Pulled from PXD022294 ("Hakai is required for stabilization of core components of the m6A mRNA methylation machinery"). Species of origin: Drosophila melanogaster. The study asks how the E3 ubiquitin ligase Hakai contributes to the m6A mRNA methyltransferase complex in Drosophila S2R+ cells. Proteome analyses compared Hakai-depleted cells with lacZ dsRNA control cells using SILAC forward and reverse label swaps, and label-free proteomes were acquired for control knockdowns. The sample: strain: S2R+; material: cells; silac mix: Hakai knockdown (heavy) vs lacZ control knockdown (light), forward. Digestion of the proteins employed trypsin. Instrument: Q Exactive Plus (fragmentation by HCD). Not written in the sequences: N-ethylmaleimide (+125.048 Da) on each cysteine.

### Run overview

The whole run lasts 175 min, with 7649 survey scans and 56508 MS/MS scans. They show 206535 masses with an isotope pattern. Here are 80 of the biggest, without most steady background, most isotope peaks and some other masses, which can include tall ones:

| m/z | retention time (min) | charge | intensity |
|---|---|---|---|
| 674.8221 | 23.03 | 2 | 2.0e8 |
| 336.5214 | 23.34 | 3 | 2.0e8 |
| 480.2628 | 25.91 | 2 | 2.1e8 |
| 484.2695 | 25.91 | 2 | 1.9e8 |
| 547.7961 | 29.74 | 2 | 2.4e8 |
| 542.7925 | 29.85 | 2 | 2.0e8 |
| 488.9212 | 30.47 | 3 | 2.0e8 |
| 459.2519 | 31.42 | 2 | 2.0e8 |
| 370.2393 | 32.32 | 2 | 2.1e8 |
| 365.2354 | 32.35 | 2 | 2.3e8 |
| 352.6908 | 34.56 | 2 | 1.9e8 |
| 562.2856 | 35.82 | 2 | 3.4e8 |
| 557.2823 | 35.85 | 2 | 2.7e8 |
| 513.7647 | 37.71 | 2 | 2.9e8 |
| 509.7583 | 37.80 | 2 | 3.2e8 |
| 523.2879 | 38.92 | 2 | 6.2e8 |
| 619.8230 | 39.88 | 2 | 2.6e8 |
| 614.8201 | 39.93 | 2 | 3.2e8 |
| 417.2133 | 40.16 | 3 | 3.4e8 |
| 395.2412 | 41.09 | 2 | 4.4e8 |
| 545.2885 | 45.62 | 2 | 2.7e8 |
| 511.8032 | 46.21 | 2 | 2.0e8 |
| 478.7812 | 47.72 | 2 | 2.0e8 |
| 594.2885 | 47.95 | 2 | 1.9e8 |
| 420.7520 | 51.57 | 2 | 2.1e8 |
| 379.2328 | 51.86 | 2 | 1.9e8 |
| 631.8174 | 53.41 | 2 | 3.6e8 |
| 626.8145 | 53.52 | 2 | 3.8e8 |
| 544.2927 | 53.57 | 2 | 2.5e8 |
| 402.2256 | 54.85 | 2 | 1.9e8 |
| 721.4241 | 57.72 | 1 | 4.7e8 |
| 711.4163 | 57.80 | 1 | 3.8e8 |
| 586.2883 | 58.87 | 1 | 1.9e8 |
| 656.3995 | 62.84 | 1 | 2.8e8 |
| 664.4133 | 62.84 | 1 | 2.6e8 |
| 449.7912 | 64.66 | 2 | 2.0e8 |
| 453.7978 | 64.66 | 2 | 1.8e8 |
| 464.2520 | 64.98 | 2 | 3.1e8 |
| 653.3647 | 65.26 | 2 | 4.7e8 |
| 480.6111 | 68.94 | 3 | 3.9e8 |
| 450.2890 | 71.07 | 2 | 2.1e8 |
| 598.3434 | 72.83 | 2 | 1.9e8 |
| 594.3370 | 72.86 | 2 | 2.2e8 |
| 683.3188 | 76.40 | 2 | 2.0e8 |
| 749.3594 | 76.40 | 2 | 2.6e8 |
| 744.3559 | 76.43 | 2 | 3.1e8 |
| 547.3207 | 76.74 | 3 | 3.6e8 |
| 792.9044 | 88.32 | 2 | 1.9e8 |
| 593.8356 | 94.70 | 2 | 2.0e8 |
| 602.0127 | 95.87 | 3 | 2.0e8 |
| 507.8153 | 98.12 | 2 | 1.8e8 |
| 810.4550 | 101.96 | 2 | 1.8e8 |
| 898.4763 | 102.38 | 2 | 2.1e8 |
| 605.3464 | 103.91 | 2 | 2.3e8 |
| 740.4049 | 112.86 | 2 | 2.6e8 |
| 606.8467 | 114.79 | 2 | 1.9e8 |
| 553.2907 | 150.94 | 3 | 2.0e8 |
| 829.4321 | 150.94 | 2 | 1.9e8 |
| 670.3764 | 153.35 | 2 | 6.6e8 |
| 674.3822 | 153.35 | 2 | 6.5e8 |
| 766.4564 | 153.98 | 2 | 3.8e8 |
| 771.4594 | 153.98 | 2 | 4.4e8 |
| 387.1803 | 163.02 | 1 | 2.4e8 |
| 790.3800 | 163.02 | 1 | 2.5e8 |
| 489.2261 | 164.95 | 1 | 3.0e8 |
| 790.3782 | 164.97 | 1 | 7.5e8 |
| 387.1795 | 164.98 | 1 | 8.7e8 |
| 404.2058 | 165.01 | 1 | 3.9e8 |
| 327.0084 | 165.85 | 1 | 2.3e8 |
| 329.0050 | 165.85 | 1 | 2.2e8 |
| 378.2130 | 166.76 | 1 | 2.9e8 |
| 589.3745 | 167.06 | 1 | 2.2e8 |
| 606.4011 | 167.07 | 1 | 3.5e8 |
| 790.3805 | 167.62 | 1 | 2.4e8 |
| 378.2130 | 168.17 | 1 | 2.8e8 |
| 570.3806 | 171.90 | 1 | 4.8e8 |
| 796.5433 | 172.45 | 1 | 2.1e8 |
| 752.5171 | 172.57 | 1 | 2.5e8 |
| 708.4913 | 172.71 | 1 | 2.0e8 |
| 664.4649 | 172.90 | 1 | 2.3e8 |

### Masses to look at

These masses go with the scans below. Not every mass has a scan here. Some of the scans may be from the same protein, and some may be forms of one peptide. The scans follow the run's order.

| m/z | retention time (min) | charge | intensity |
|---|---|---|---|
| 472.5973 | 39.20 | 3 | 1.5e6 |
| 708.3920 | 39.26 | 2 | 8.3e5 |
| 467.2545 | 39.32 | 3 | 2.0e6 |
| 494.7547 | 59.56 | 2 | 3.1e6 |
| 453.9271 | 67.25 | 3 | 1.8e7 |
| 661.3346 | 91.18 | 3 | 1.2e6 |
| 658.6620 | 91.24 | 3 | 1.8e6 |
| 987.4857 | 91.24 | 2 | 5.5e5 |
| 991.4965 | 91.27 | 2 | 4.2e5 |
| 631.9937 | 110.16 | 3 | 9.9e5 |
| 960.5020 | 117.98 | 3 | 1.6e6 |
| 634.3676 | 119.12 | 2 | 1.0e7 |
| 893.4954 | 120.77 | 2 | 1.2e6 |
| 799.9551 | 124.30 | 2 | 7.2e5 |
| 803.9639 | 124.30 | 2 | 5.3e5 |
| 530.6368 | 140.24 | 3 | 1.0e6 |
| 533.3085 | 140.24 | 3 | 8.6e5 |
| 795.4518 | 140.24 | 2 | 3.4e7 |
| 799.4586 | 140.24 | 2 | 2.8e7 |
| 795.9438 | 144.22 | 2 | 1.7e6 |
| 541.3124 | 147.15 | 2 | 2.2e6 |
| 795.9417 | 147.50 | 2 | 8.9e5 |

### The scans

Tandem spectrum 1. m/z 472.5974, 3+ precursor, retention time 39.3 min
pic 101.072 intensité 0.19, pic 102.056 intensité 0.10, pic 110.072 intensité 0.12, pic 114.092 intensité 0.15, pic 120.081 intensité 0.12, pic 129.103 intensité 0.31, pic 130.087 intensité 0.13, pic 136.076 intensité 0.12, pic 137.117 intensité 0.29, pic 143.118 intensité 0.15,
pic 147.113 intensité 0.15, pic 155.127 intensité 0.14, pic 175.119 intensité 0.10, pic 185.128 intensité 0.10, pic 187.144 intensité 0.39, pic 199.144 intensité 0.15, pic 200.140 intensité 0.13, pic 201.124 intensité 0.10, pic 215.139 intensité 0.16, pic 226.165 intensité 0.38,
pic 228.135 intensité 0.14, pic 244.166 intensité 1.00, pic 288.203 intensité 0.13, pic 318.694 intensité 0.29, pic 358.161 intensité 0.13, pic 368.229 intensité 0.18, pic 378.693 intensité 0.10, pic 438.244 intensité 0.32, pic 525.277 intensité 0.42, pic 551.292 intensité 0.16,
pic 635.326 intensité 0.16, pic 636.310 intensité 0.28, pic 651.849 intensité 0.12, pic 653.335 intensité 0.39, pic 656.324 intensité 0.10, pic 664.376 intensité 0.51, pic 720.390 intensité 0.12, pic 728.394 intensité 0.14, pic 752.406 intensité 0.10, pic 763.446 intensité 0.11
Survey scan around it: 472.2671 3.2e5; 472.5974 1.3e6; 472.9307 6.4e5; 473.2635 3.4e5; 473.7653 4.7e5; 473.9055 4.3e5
Identified fragments:
y(1): 155.127
y(2): 226.165
y(4): 438.244
y(5): 525.277
y(6): 653.335
y(7): 752.406
y(12) 2+: 651.849
b(5): 551.292
b(6): 664.376
b(7): 763.446
y(1)-H2O: 137.117
y(6)-H2O: 635.326
y(6)-NH3: 636.310
a(2): 143.118
DEL internal: 358.161
imm Q: 101.072
imm E: 102.056
Sequences that fit:
- IGK[+8.0142]DELVQSPDAK[+8.0142], 99%

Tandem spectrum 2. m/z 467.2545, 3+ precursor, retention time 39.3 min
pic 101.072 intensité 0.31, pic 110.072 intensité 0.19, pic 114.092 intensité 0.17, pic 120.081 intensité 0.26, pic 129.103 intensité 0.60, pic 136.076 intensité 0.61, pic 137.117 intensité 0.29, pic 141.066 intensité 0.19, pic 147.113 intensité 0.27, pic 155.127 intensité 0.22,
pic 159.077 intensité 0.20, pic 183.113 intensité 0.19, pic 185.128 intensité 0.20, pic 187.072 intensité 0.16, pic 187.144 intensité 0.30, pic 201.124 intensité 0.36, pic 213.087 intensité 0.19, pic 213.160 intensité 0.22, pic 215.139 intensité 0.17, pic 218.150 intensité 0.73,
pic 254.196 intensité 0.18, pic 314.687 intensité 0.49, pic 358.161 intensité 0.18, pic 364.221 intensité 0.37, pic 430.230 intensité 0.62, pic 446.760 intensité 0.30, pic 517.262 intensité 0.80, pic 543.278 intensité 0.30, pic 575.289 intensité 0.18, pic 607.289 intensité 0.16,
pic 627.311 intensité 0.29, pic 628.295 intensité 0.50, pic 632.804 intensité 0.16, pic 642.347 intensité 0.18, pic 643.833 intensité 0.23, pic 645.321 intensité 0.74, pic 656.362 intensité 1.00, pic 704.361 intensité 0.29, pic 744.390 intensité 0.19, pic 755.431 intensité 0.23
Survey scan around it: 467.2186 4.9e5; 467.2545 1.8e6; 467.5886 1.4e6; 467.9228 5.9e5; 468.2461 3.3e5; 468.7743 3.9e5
Identified fragments:
y(1): 147.113
y(2): 218.150
y(4): 430.230
y(5): 517.262
y(6): 645.321
y(7): 744.390
y(12) 2+: 643.833
b(5): 543.278
b(6): 656.362
b(7): 755.431
y(1)-H2O: 129.103
y(2)-NH3: 201.124
y(6)-NH3: 628.295
DA-CO internal: 159.077
DA internal: 187.072
PD internal: 213.087
LV internal: 213.160
DEL internal: 358.161
imm Q: 101.072
Sequences that fit:
- IGKDELVQSPDAK, 99%

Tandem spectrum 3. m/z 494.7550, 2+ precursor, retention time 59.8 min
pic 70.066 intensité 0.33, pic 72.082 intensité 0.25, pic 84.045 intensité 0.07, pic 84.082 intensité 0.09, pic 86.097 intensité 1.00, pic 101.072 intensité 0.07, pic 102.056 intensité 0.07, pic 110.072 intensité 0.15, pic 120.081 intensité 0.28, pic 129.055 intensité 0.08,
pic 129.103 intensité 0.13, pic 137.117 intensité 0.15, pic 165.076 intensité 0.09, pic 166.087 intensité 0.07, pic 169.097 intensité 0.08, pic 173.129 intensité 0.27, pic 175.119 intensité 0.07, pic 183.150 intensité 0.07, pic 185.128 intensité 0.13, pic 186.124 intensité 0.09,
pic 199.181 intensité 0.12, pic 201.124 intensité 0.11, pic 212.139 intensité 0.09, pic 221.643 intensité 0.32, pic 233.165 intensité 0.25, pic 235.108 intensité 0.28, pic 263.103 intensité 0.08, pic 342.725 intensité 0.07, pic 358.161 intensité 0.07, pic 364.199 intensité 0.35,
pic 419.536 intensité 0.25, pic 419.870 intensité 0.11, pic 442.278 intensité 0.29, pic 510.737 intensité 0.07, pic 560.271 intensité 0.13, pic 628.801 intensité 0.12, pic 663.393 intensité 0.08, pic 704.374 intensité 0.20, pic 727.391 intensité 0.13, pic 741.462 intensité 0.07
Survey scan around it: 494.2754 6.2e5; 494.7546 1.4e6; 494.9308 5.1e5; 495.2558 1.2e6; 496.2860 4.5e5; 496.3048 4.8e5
Identified fragments: none made
Sequences that fit: no peptide assigned

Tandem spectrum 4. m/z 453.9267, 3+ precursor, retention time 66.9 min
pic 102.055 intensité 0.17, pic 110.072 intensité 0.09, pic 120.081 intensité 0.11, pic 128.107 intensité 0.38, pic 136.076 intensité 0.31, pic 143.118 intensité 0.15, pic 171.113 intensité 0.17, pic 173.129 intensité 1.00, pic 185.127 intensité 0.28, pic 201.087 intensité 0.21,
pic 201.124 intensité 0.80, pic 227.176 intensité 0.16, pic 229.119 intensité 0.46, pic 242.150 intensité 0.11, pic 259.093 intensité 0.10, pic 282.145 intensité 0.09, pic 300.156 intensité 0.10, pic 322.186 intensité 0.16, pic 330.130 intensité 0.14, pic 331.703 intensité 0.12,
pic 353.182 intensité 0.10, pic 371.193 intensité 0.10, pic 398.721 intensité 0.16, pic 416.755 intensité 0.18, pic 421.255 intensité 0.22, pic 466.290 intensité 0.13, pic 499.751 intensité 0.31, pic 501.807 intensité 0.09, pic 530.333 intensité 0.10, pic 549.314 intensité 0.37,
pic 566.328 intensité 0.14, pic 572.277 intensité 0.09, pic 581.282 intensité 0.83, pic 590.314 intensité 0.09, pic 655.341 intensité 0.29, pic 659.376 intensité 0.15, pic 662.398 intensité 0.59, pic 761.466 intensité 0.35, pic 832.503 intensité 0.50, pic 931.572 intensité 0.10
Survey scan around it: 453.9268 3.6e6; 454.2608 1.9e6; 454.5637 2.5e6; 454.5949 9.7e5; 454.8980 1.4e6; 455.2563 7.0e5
Identified fragments: none made
Sequences that fit: none found

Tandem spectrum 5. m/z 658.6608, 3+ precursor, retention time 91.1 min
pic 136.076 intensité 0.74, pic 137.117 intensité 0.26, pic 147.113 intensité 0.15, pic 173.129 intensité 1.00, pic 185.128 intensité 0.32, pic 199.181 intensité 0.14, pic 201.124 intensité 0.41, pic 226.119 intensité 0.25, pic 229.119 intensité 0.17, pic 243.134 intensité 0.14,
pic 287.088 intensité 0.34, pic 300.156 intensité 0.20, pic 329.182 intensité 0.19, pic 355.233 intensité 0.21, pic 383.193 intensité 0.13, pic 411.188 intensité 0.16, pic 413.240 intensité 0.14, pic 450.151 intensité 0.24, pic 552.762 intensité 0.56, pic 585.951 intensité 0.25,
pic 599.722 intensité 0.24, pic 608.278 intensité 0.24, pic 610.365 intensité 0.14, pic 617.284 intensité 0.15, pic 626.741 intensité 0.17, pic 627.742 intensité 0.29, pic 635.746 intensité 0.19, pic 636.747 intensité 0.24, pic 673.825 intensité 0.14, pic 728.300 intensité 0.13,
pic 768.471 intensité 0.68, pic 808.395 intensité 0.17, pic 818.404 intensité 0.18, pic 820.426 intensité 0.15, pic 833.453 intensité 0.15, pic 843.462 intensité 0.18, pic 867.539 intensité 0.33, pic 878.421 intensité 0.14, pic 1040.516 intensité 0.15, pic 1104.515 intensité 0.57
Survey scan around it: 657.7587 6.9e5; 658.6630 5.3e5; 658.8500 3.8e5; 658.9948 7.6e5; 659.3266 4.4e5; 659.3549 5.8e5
Identified fragments:
y(1): 147.113
y(7): 878.421
y(9): 1104.515
y(9) 2+: 552.762
y(10) 2+: 617.284
y(11) 2+: 673.825
b(2): 201.124
b(3): 329.182
y(9)-CH4SO: 1040.516
y(10)-H2O 2+: 608.278
b(4)-NH3: 383.193
a(2): 173.129
DL internal: 229.119
LE internal: 243.134
ADL internal: 300.156
ADLL internal: 413.240
imm Y: 136.076
Sequences that fit:
- SLQADLLEPEVYHM[+15.9949]NAK, 90%

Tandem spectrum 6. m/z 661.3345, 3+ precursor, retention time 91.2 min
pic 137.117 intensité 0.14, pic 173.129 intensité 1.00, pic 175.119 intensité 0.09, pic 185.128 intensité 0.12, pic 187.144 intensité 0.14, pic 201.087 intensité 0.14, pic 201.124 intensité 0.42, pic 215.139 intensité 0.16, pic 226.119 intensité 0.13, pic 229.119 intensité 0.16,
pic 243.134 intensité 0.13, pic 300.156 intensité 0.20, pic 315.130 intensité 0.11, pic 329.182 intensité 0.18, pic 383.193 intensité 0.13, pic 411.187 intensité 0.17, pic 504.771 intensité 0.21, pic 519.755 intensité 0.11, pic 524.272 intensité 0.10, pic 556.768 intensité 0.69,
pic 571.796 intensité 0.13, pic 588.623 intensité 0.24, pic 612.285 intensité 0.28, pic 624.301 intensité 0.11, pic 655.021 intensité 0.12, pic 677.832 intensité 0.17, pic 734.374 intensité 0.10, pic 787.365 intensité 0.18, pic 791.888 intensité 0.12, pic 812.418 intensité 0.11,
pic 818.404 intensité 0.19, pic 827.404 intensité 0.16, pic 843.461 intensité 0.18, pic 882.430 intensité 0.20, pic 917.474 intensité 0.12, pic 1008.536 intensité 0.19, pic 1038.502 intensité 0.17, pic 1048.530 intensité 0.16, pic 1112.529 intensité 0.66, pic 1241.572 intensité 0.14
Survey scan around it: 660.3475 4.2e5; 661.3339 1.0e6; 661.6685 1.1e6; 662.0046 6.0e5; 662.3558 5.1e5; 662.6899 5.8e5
Compared with scan 5, the neutral mass is about 8.02 Da heavier. The peaks in common include that scan's b(2) and b(3). Shifted by that mass, divided by the ion's charge: that scan's y(9) to 1112.529, y(9) 2+ to 556.768, y(11) 2+ to 677.832.
Identified fragments:
y(5): 624.301
y(6): 787.365
y(9): 1112.529
y(9) 2+: 556.768
y(10): 1241.572
y(11) 2+: 677.832
y(12) 2+: 734.374
y(13) 2+: 791.888
y(14) 2+: 827.404
b(2): 201.124
b(3): 329.182
y(1)-H2O: 137.117
y(9)-CH4SO: 1048.530
y(10)-H2O 2+: 612.285
y(14)-H2O 2+: 818.404
y(15)-H2O 2+: 882.430
b(4)-NH3: 383.193
a(2): 173.129
LE-CO internal: 215.139
DL internal: 229.119
LE internal: 243.134
ADL internal: 300.156
QAD internal: 315.130
Sequences that fit:
- SLQADLLEPEVYHM[+15.9949]NAK[+8.0142], 99%

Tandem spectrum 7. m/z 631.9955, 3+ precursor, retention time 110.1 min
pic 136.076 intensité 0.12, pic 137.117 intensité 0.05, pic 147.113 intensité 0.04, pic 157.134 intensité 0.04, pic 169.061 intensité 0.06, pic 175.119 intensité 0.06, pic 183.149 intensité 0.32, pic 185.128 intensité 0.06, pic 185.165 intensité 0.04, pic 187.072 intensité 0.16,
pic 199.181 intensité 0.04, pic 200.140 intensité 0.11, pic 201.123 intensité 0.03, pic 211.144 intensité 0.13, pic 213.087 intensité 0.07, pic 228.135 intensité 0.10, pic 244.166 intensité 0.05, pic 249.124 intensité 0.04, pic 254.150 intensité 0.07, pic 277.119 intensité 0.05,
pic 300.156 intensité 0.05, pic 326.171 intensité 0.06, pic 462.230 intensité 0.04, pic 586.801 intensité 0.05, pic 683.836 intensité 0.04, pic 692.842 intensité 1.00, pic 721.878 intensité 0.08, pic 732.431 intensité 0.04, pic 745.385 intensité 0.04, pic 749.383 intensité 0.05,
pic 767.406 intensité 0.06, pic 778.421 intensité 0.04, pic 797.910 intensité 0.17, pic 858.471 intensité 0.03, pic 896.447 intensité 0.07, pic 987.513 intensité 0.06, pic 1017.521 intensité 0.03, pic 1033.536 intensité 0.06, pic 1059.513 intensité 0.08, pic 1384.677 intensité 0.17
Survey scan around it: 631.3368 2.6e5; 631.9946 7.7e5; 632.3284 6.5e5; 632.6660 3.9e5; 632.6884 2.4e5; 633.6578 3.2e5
Identified fragments:
y(1): 175.119
y(6): 767.406
y(7): 896.447
y(8): 1059.513
y(9) 2+: 586.801
y(11): 1384.677
y(11) 2+: 692.842
y(12) 2+: 749.383
y(13) 2+: 797.910
b(2): 187.072
b(3): 300.156
y(11)-H2O 2+: 683.836
b(2)-H2O: 169.061
IP-CO internal: 183.149
IP internal: 211.144
PD internal: 213.087
IPD internal: 326.171
imm Y: 136.076
Sequences that fit:
- EGIPIPDLYETEAYKR, 99%

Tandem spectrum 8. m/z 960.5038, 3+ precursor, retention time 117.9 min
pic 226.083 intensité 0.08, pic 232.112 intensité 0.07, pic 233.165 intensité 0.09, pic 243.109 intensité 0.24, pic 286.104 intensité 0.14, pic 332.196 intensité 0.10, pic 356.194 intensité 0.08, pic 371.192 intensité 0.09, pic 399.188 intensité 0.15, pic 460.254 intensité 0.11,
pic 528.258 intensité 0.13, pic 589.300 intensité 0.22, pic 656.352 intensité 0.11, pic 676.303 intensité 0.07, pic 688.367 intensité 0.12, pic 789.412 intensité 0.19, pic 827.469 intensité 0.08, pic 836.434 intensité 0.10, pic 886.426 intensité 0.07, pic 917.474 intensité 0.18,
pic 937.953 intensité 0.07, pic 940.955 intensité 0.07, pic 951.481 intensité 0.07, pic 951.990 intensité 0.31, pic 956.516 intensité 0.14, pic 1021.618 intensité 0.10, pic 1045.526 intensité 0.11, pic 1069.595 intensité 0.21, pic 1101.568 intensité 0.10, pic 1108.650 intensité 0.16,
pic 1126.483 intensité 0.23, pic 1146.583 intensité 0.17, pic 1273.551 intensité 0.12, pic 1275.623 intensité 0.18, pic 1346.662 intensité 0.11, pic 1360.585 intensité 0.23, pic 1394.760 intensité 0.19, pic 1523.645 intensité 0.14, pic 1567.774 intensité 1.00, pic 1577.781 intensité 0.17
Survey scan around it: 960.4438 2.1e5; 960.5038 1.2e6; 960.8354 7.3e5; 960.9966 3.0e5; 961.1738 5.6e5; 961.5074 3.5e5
Identified fragments:
y(2): 332.196
y(3): 460.254
y(4): 589.300
y(5): 688.367
y(6): 789.412
y(7): 917.474
y(8): 1045.526
y(9): 1146.583
y(10): 1275.623
y(11): 1346.662
y(15) 2+: 886.426
b(9): 1021.618
b(10): 1108.650
a(2): 233.165
Sequences that fit:
- FLEATK[+8.0142]PLLSPAEQAETQQTVEQFR[+10.0083], 99%

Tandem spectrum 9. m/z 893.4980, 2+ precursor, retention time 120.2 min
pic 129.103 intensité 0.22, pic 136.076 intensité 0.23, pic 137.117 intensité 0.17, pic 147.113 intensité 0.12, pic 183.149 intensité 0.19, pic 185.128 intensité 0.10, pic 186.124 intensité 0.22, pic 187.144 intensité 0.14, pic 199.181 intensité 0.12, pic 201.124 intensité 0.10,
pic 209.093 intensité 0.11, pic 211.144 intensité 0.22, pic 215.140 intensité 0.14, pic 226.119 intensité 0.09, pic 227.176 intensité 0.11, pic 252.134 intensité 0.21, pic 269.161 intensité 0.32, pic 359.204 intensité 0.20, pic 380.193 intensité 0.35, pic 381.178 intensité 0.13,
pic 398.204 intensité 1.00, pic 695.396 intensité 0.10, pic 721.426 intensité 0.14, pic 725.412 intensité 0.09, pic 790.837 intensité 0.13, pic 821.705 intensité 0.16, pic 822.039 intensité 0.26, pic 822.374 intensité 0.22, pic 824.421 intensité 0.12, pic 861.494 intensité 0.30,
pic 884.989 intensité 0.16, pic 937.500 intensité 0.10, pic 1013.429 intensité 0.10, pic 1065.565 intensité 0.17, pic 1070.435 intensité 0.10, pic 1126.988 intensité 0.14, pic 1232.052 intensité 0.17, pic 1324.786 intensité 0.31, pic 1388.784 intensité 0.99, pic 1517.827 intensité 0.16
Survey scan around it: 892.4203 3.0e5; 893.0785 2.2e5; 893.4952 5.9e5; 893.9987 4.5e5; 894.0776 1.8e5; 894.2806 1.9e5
Identified fragments: none made
Sequences that fit: not identified

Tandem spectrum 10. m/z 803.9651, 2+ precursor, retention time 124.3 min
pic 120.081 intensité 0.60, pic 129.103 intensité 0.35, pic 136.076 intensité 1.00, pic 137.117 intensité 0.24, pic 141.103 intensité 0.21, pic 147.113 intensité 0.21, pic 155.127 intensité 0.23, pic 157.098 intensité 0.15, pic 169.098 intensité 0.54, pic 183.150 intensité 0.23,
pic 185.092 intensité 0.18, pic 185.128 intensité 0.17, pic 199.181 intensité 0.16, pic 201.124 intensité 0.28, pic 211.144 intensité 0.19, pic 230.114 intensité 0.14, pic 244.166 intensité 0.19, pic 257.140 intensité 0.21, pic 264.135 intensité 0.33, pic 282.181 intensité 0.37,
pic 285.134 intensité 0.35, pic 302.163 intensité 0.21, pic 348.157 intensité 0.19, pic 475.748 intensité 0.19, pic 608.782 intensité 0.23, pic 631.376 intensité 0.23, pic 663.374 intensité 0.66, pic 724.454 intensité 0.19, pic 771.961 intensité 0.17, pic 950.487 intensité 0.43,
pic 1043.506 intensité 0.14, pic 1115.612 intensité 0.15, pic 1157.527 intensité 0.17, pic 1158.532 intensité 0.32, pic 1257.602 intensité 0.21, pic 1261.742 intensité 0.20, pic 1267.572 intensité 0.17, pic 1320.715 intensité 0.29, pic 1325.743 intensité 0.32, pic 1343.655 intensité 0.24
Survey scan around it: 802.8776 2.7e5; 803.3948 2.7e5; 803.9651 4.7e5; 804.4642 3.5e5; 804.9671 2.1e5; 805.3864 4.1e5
Identified fragments:
y(1): 155.127
y(2): 302.163
y(6): 724.454
y(9): 1115.612
y(11): 1325.743
y(11) 2+: 663.374
b(2): 169.098
b(3): 282.181
y(1)-H2O: 137.117
y(2)-NH3: 285.134
y(11)-CH4SO: 1261.742
y(11)-CH4SO 2+: 631.376
a(2): 141.103
p-CH4SO 2+: 771.961
imm Y: 136.076
Sequences that fit:
- APLPLNYNPLLVM[+15.9949]K[+8.0142], 65%
- none of these, 35%

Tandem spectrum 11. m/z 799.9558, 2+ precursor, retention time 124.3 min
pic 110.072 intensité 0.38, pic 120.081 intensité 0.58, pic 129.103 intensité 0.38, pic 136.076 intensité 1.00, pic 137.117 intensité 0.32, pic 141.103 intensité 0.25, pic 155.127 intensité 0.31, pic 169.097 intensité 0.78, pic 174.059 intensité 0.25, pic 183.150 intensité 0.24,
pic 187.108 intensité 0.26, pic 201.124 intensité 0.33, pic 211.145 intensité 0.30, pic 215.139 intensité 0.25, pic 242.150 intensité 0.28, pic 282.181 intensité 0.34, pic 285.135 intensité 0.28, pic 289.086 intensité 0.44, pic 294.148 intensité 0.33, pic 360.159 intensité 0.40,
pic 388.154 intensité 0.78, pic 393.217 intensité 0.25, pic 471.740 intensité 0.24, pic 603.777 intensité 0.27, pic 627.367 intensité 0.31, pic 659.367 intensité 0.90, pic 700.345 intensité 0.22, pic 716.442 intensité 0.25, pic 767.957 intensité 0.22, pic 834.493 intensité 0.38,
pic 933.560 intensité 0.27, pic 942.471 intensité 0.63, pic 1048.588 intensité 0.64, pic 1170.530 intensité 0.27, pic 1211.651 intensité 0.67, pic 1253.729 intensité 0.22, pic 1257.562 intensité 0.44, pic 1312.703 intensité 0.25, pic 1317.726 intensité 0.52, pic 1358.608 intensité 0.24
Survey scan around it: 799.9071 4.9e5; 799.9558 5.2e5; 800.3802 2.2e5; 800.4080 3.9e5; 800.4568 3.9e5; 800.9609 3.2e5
Identified fragments:
y(2): 294.148
y(3): 393.217
y(6): 716.442
y(11): 1317.726
y(11) 2+: 659.367
b(2): 169.097
b(3): 282.181
y(1)-H2O: 129.103
y(11)-CH4SO: 1253.729
y(11)-CH4SO 2+: 627.367
a(2): 141.103
p-CH4SO 2+: 767.957
imm Y: 136.076
Sequences that fit:
- APLPLNYNPLLVM[+15.9949]K, 90%

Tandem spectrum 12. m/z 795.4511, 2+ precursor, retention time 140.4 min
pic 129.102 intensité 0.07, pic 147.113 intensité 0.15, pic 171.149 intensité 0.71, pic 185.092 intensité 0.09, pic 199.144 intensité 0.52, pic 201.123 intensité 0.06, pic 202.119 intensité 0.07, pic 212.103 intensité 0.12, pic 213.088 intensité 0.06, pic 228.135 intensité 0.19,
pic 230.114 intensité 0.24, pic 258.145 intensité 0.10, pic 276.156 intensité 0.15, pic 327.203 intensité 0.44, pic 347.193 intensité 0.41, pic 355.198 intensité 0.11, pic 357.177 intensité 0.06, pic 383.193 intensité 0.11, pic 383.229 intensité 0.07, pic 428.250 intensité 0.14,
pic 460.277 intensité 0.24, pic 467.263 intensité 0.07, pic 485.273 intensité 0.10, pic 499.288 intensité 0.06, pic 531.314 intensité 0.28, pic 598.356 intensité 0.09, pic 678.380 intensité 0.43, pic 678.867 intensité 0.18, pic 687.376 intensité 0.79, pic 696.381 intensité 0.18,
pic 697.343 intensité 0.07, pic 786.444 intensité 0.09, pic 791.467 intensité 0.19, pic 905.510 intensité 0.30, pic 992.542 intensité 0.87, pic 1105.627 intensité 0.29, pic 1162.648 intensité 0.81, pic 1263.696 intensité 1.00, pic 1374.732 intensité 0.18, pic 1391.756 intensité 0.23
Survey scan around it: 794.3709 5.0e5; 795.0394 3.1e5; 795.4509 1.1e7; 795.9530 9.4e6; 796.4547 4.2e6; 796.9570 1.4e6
Identified fragments:
y(1): 147.113
y(2): 276.156
y(3): 347.193
y(4): 460.277
y(5): 531.314
y(6): 678.380
y(7): 791.467
y(8): 905.510
y(9): 992.542
y(10): 1105.627
y(11): 1162.648
y(12): 1263.696
y(13): 1391.756
y(13) 2+: 696.381
b(2): 199.144
b(3): 327.203
b(4): 428.250
b(5): 485.273
b(6): 598.356
y(1)-H2O: 129.102
y(2)-H2O: 258.145
y(13)-NH3: 1374.732
y(13)-H2O 2+: 687.376
b(5)-H2O: 467.263
a(2): 171.149
p-H2O 2+: 786.444
LS internal: 201.123
QT-CO internal: 202.119
QT-H2O internal: 212.103
VQ internal: 228.135
QT internal: 230.114
Sequences that fit:
- VVQTGLSNLFALAEK, 99%

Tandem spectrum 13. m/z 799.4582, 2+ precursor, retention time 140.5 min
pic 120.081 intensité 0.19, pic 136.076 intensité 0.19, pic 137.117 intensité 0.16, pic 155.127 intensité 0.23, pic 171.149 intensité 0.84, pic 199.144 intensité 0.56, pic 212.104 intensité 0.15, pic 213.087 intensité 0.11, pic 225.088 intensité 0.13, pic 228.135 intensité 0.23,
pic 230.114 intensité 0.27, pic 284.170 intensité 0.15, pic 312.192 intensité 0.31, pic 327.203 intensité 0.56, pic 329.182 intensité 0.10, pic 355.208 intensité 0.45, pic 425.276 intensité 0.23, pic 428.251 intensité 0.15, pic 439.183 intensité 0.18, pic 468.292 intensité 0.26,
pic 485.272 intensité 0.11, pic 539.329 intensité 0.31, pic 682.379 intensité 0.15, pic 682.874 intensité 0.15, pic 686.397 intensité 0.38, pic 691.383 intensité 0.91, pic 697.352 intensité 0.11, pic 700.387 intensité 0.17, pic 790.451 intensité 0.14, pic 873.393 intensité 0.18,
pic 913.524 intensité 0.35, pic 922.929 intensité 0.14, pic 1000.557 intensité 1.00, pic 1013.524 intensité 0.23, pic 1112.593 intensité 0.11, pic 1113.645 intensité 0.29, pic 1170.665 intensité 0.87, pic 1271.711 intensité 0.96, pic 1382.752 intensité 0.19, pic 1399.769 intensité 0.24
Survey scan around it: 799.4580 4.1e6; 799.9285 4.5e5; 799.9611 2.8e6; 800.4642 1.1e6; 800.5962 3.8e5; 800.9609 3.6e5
Against scan 12, the neutral mass is about 8.01 Da heavier. Recurring here: scan 12's b(2), b(3), b(4) and b(5). Shifted by that mass: scan 12's y(1) to 155.127, y(2) to 284.170, y(3) to 355.208, y(4) to 468.292, y(5) to 539.329.
Identified fragments:
y(1): 155.127
y(2): 284.170
y(3): 355.208
y(4): 468.292
y(5): 539.329
y(6): 686.397
y(8): 913.524
y(9): 1000.557
y(10): 1113.645
y(11): 1170.665
y(12): 1271.711
y(13): 1399.769
y(13) 2+: 700.387
b(2): 199.144
b(3): 327.203
b(4): 428.251
b(5): 485.272
y(1)-H2O: 137.117
y(13)-NH3: 1382.752
y(13)-H2O 2+: 691.383
a(2): 171.149
p-H2O 2+: 790.451
QT-H2O internal: 212.104
VQ internal: 228.135
QT internal: 230.114
VQT internal: 329.182
imm F: 120.081
Sequences that fit:
- VVQTGLSNLFALAEK[+8.0142], 99%

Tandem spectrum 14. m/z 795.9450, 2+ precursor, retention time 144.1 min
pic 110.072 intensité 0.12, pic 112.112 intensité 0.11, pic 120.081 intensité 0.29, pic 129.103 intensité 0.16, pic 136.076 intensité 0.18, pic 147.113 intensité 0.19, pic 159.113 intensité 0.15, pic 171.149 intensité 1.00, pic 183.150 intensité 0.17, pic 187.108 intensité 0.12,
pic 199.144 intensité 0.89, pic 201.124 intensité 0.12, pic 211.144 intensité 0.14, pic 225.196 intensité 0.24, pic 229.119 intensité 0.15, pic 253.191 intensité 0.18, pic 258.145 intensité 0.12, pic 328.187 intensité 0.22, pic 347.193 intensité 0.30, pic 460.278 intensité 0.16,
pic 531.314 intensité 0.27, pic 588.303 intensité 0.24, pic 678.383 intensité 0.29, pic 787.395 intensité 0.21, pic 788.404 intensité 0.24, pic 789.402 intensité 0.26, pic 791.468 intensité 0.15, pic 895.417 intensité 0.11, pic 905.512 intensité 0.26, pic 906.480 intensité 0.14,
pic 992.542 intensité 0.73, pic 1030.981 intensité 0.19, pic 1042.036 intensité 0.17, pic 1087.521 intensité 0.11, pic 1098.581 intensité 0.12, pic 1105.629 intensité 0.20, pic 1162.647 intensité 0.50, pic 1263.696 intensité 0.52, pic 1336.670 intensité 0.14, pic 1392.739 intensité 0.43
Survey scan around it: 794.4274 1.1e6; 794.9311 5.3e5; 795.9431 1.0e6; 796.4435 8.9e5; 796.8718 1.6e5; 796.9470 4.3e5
Compared with scan 12, this peptide measures about 0.99 Da heavier. Shared peaks include that scan's y(5), y(6), y(7), y(8), y(9), y(10), y(11) and y(12). Moved by the same mass: scan 12's b(3) to 328.187, y(13) to 1392.739.
Identified fragments:
y(1): 147.113
y(3): 347.193
y(4): 460.278
y(5): 531.314
y(6): 678.383
y(7): 791.468
y(8): 905.512
y(9): 992.542
y(10): 1105.629
y(11): 1162.647
y(12): 1263.696
y(13): 1392.739
b(2): 199.144
b(3): 328.187
y(1)-H2O: 129.103
y(2)-H2O: 258.145
a(2): 171.149
LS internal: 201.124
VQ[+0.9840] internal: 229.119
imm F: 120.081
Sequences that fit:
- VVQ[+0.9840]TGLSNLFALAEK, 99%

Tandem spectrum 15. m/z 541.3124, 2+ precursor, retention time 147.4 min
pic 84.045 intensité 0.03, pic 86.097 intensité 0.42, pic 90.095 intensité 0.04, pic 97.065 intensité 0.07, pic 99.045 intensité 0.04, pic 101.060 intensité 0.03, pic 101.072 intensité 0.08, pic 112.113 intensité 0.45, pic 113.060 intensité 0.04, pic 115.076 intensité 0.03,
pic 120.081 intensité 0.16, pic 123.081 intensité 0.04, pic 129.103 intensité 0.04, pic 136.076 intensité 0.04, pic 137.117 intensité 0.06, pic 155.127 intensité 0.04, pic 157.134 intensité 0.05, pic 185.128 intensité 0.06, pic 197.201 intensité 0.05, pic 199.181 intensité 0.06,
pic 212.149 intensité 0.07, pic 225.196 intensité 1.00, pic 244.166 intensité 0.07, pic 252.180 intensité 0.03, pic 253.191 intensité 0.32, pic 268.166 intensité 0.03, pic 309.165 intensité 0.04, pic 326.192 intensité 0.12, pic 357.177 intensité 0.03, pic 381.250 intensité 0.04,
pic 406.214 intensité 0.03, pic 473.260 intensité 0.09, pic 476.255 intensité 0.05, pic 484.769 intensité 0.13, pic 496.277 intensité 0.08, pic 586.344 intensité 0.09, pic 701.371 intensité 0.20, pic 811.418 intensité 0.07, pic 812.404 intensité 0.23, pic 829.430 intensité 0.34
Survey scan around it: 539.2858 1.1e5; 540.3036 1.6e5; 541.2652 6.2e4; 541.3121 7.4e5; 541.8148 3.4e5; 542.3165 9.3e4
Identified fragments: none made
Sequences that fit: not identified

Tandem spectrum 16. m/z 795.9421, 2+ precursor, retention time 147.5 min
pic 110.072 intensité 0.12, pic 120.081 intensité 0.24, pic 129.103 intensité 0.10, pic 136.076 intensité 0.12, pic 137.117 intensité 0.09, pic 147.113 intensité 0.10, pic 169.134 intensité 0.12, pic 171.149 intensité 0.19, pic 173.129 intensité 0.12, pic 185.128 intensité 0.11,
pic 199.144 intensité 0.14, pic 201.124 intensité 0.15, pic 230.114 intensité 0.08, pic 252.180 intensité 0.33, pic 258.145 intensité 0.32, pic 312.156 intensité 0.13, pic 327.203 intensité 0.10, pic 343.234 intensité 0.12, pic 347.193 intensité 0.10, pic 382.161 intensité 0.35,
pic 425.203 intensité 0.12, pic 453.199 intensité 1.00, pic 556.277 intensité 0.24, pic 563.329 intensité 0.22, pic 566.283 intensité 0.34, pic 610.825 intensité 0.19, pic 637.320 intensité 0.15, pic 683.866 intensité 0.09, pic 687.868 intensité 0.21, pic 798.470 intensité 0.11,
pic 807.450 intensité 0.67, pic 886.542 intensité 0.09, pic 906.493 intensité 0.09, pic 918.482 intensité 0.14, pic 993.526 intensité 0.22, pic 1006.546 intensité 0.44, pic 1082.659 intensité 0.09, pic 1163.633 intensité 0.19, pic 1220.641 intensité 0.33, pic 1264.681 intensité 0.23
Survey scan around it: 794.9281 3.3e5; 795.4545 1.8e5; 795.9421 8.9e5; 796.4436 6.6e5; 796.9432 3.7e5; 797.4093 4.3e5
The same precursor as scan 14, but 3 min later. A modification may sit on another residue here, which would move the fragments between the two sites. Shared peaks include that scan's b(2), y(1) and y(3).
Identified fragments:
y(1): 147.113
y(3): 347.193
y(8): 906.493
y(9): 993.526
y(11): 1163.633
y(12): 1264.681
b(2): 199.144
b(3): 327.203
y(1)-H2O: 129.103
y(2)-H2O: 258.145
y(13)-H2O 2+: 687.868
a(2): 171.149
imm F: 120.081
Sequences that fit:
- VVQTGLSN[+0.9840]LFALAEK, 90%

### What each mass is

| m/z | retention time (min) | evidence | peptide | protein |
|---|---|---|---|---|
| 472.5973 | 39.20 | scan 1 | IGK[+8.0142]DELVQSPDAK[+8.0142] | CPT2 |
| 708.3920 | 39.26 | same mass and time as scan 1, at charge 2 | IGK[+8.0142]DELVQSPDAK[+8.0142] | CPT2 |
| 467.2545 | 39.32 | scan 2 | IGKDELVQSPDAK | CPT2 |
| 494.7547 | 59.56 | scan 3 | unassigned | - |
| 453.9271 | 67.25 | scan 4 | unassigned | - |
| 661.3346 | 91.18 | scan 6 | SLQADLLEPEVYHM[+15.9949]NAK[+8.0142] | CPT2 |
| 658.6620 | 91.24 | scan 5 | SLQADLLEPEVYHM[+15.9949]NAK | CPT2 |
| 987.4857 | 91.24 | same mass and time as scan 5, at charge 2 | SLQADLLEPEVYHM[+15.9949]NAK | CPT2 |
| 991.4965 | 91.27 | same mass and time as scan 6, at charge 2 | SLQADLLEPEVYHM[+15.9949]NAK[+8.0142] | CPT2 |
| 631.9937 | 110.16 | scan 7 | EGIPIPDLYETEAYKR | CPT2 |
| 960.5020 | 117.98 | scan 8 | FLEATK[+8.0142]PLLSPAEQAETQQTVEQFR[+10.0083] | CPT2 |
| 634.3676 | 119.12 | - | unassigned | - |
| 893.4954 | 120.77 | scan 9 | unassigned | - |
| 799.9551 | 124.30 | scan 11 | APLPLNYNPLLVM[+15.9949]K | CPT2 |
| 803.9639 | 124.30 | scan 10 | APLPLNYNPLLVM[+15.9949]K[+8.0142] (uncertain) | CPT2, if the peptide is right |
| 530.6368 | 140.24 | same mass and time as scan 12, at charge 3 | VVQTGLSNLFALAEK | Pen |
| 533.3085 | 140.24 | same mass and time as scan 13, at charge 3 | VVQTGLSNLFALAEK[+8.0142] | Pen |
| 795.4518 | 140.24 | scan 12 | VVQTGLSNLFALAEK | Pen |
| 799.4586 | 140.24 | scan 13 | VVQTGLSNLFALAEK[+8.0142] | Pen |
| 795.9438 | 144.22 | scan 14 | VVQ[+0.9840]TGLSNLFALAEK | Pen |
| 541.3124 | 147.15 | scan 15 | unassigned | - |
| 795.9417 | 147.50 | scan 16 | VVQTGLSN[+0.9840]LFALAEK | Pen |

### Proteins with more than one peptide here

- Scans 1, 2, 5, 6, 7, 8 and 11: 5 peptides of SD01848p (CPT2, Q8MQY1). These scans cover residues 89-113, 150-163, 190-206, 254-266 and 602-617 of its 696 residues. Scan 10 may belong here too.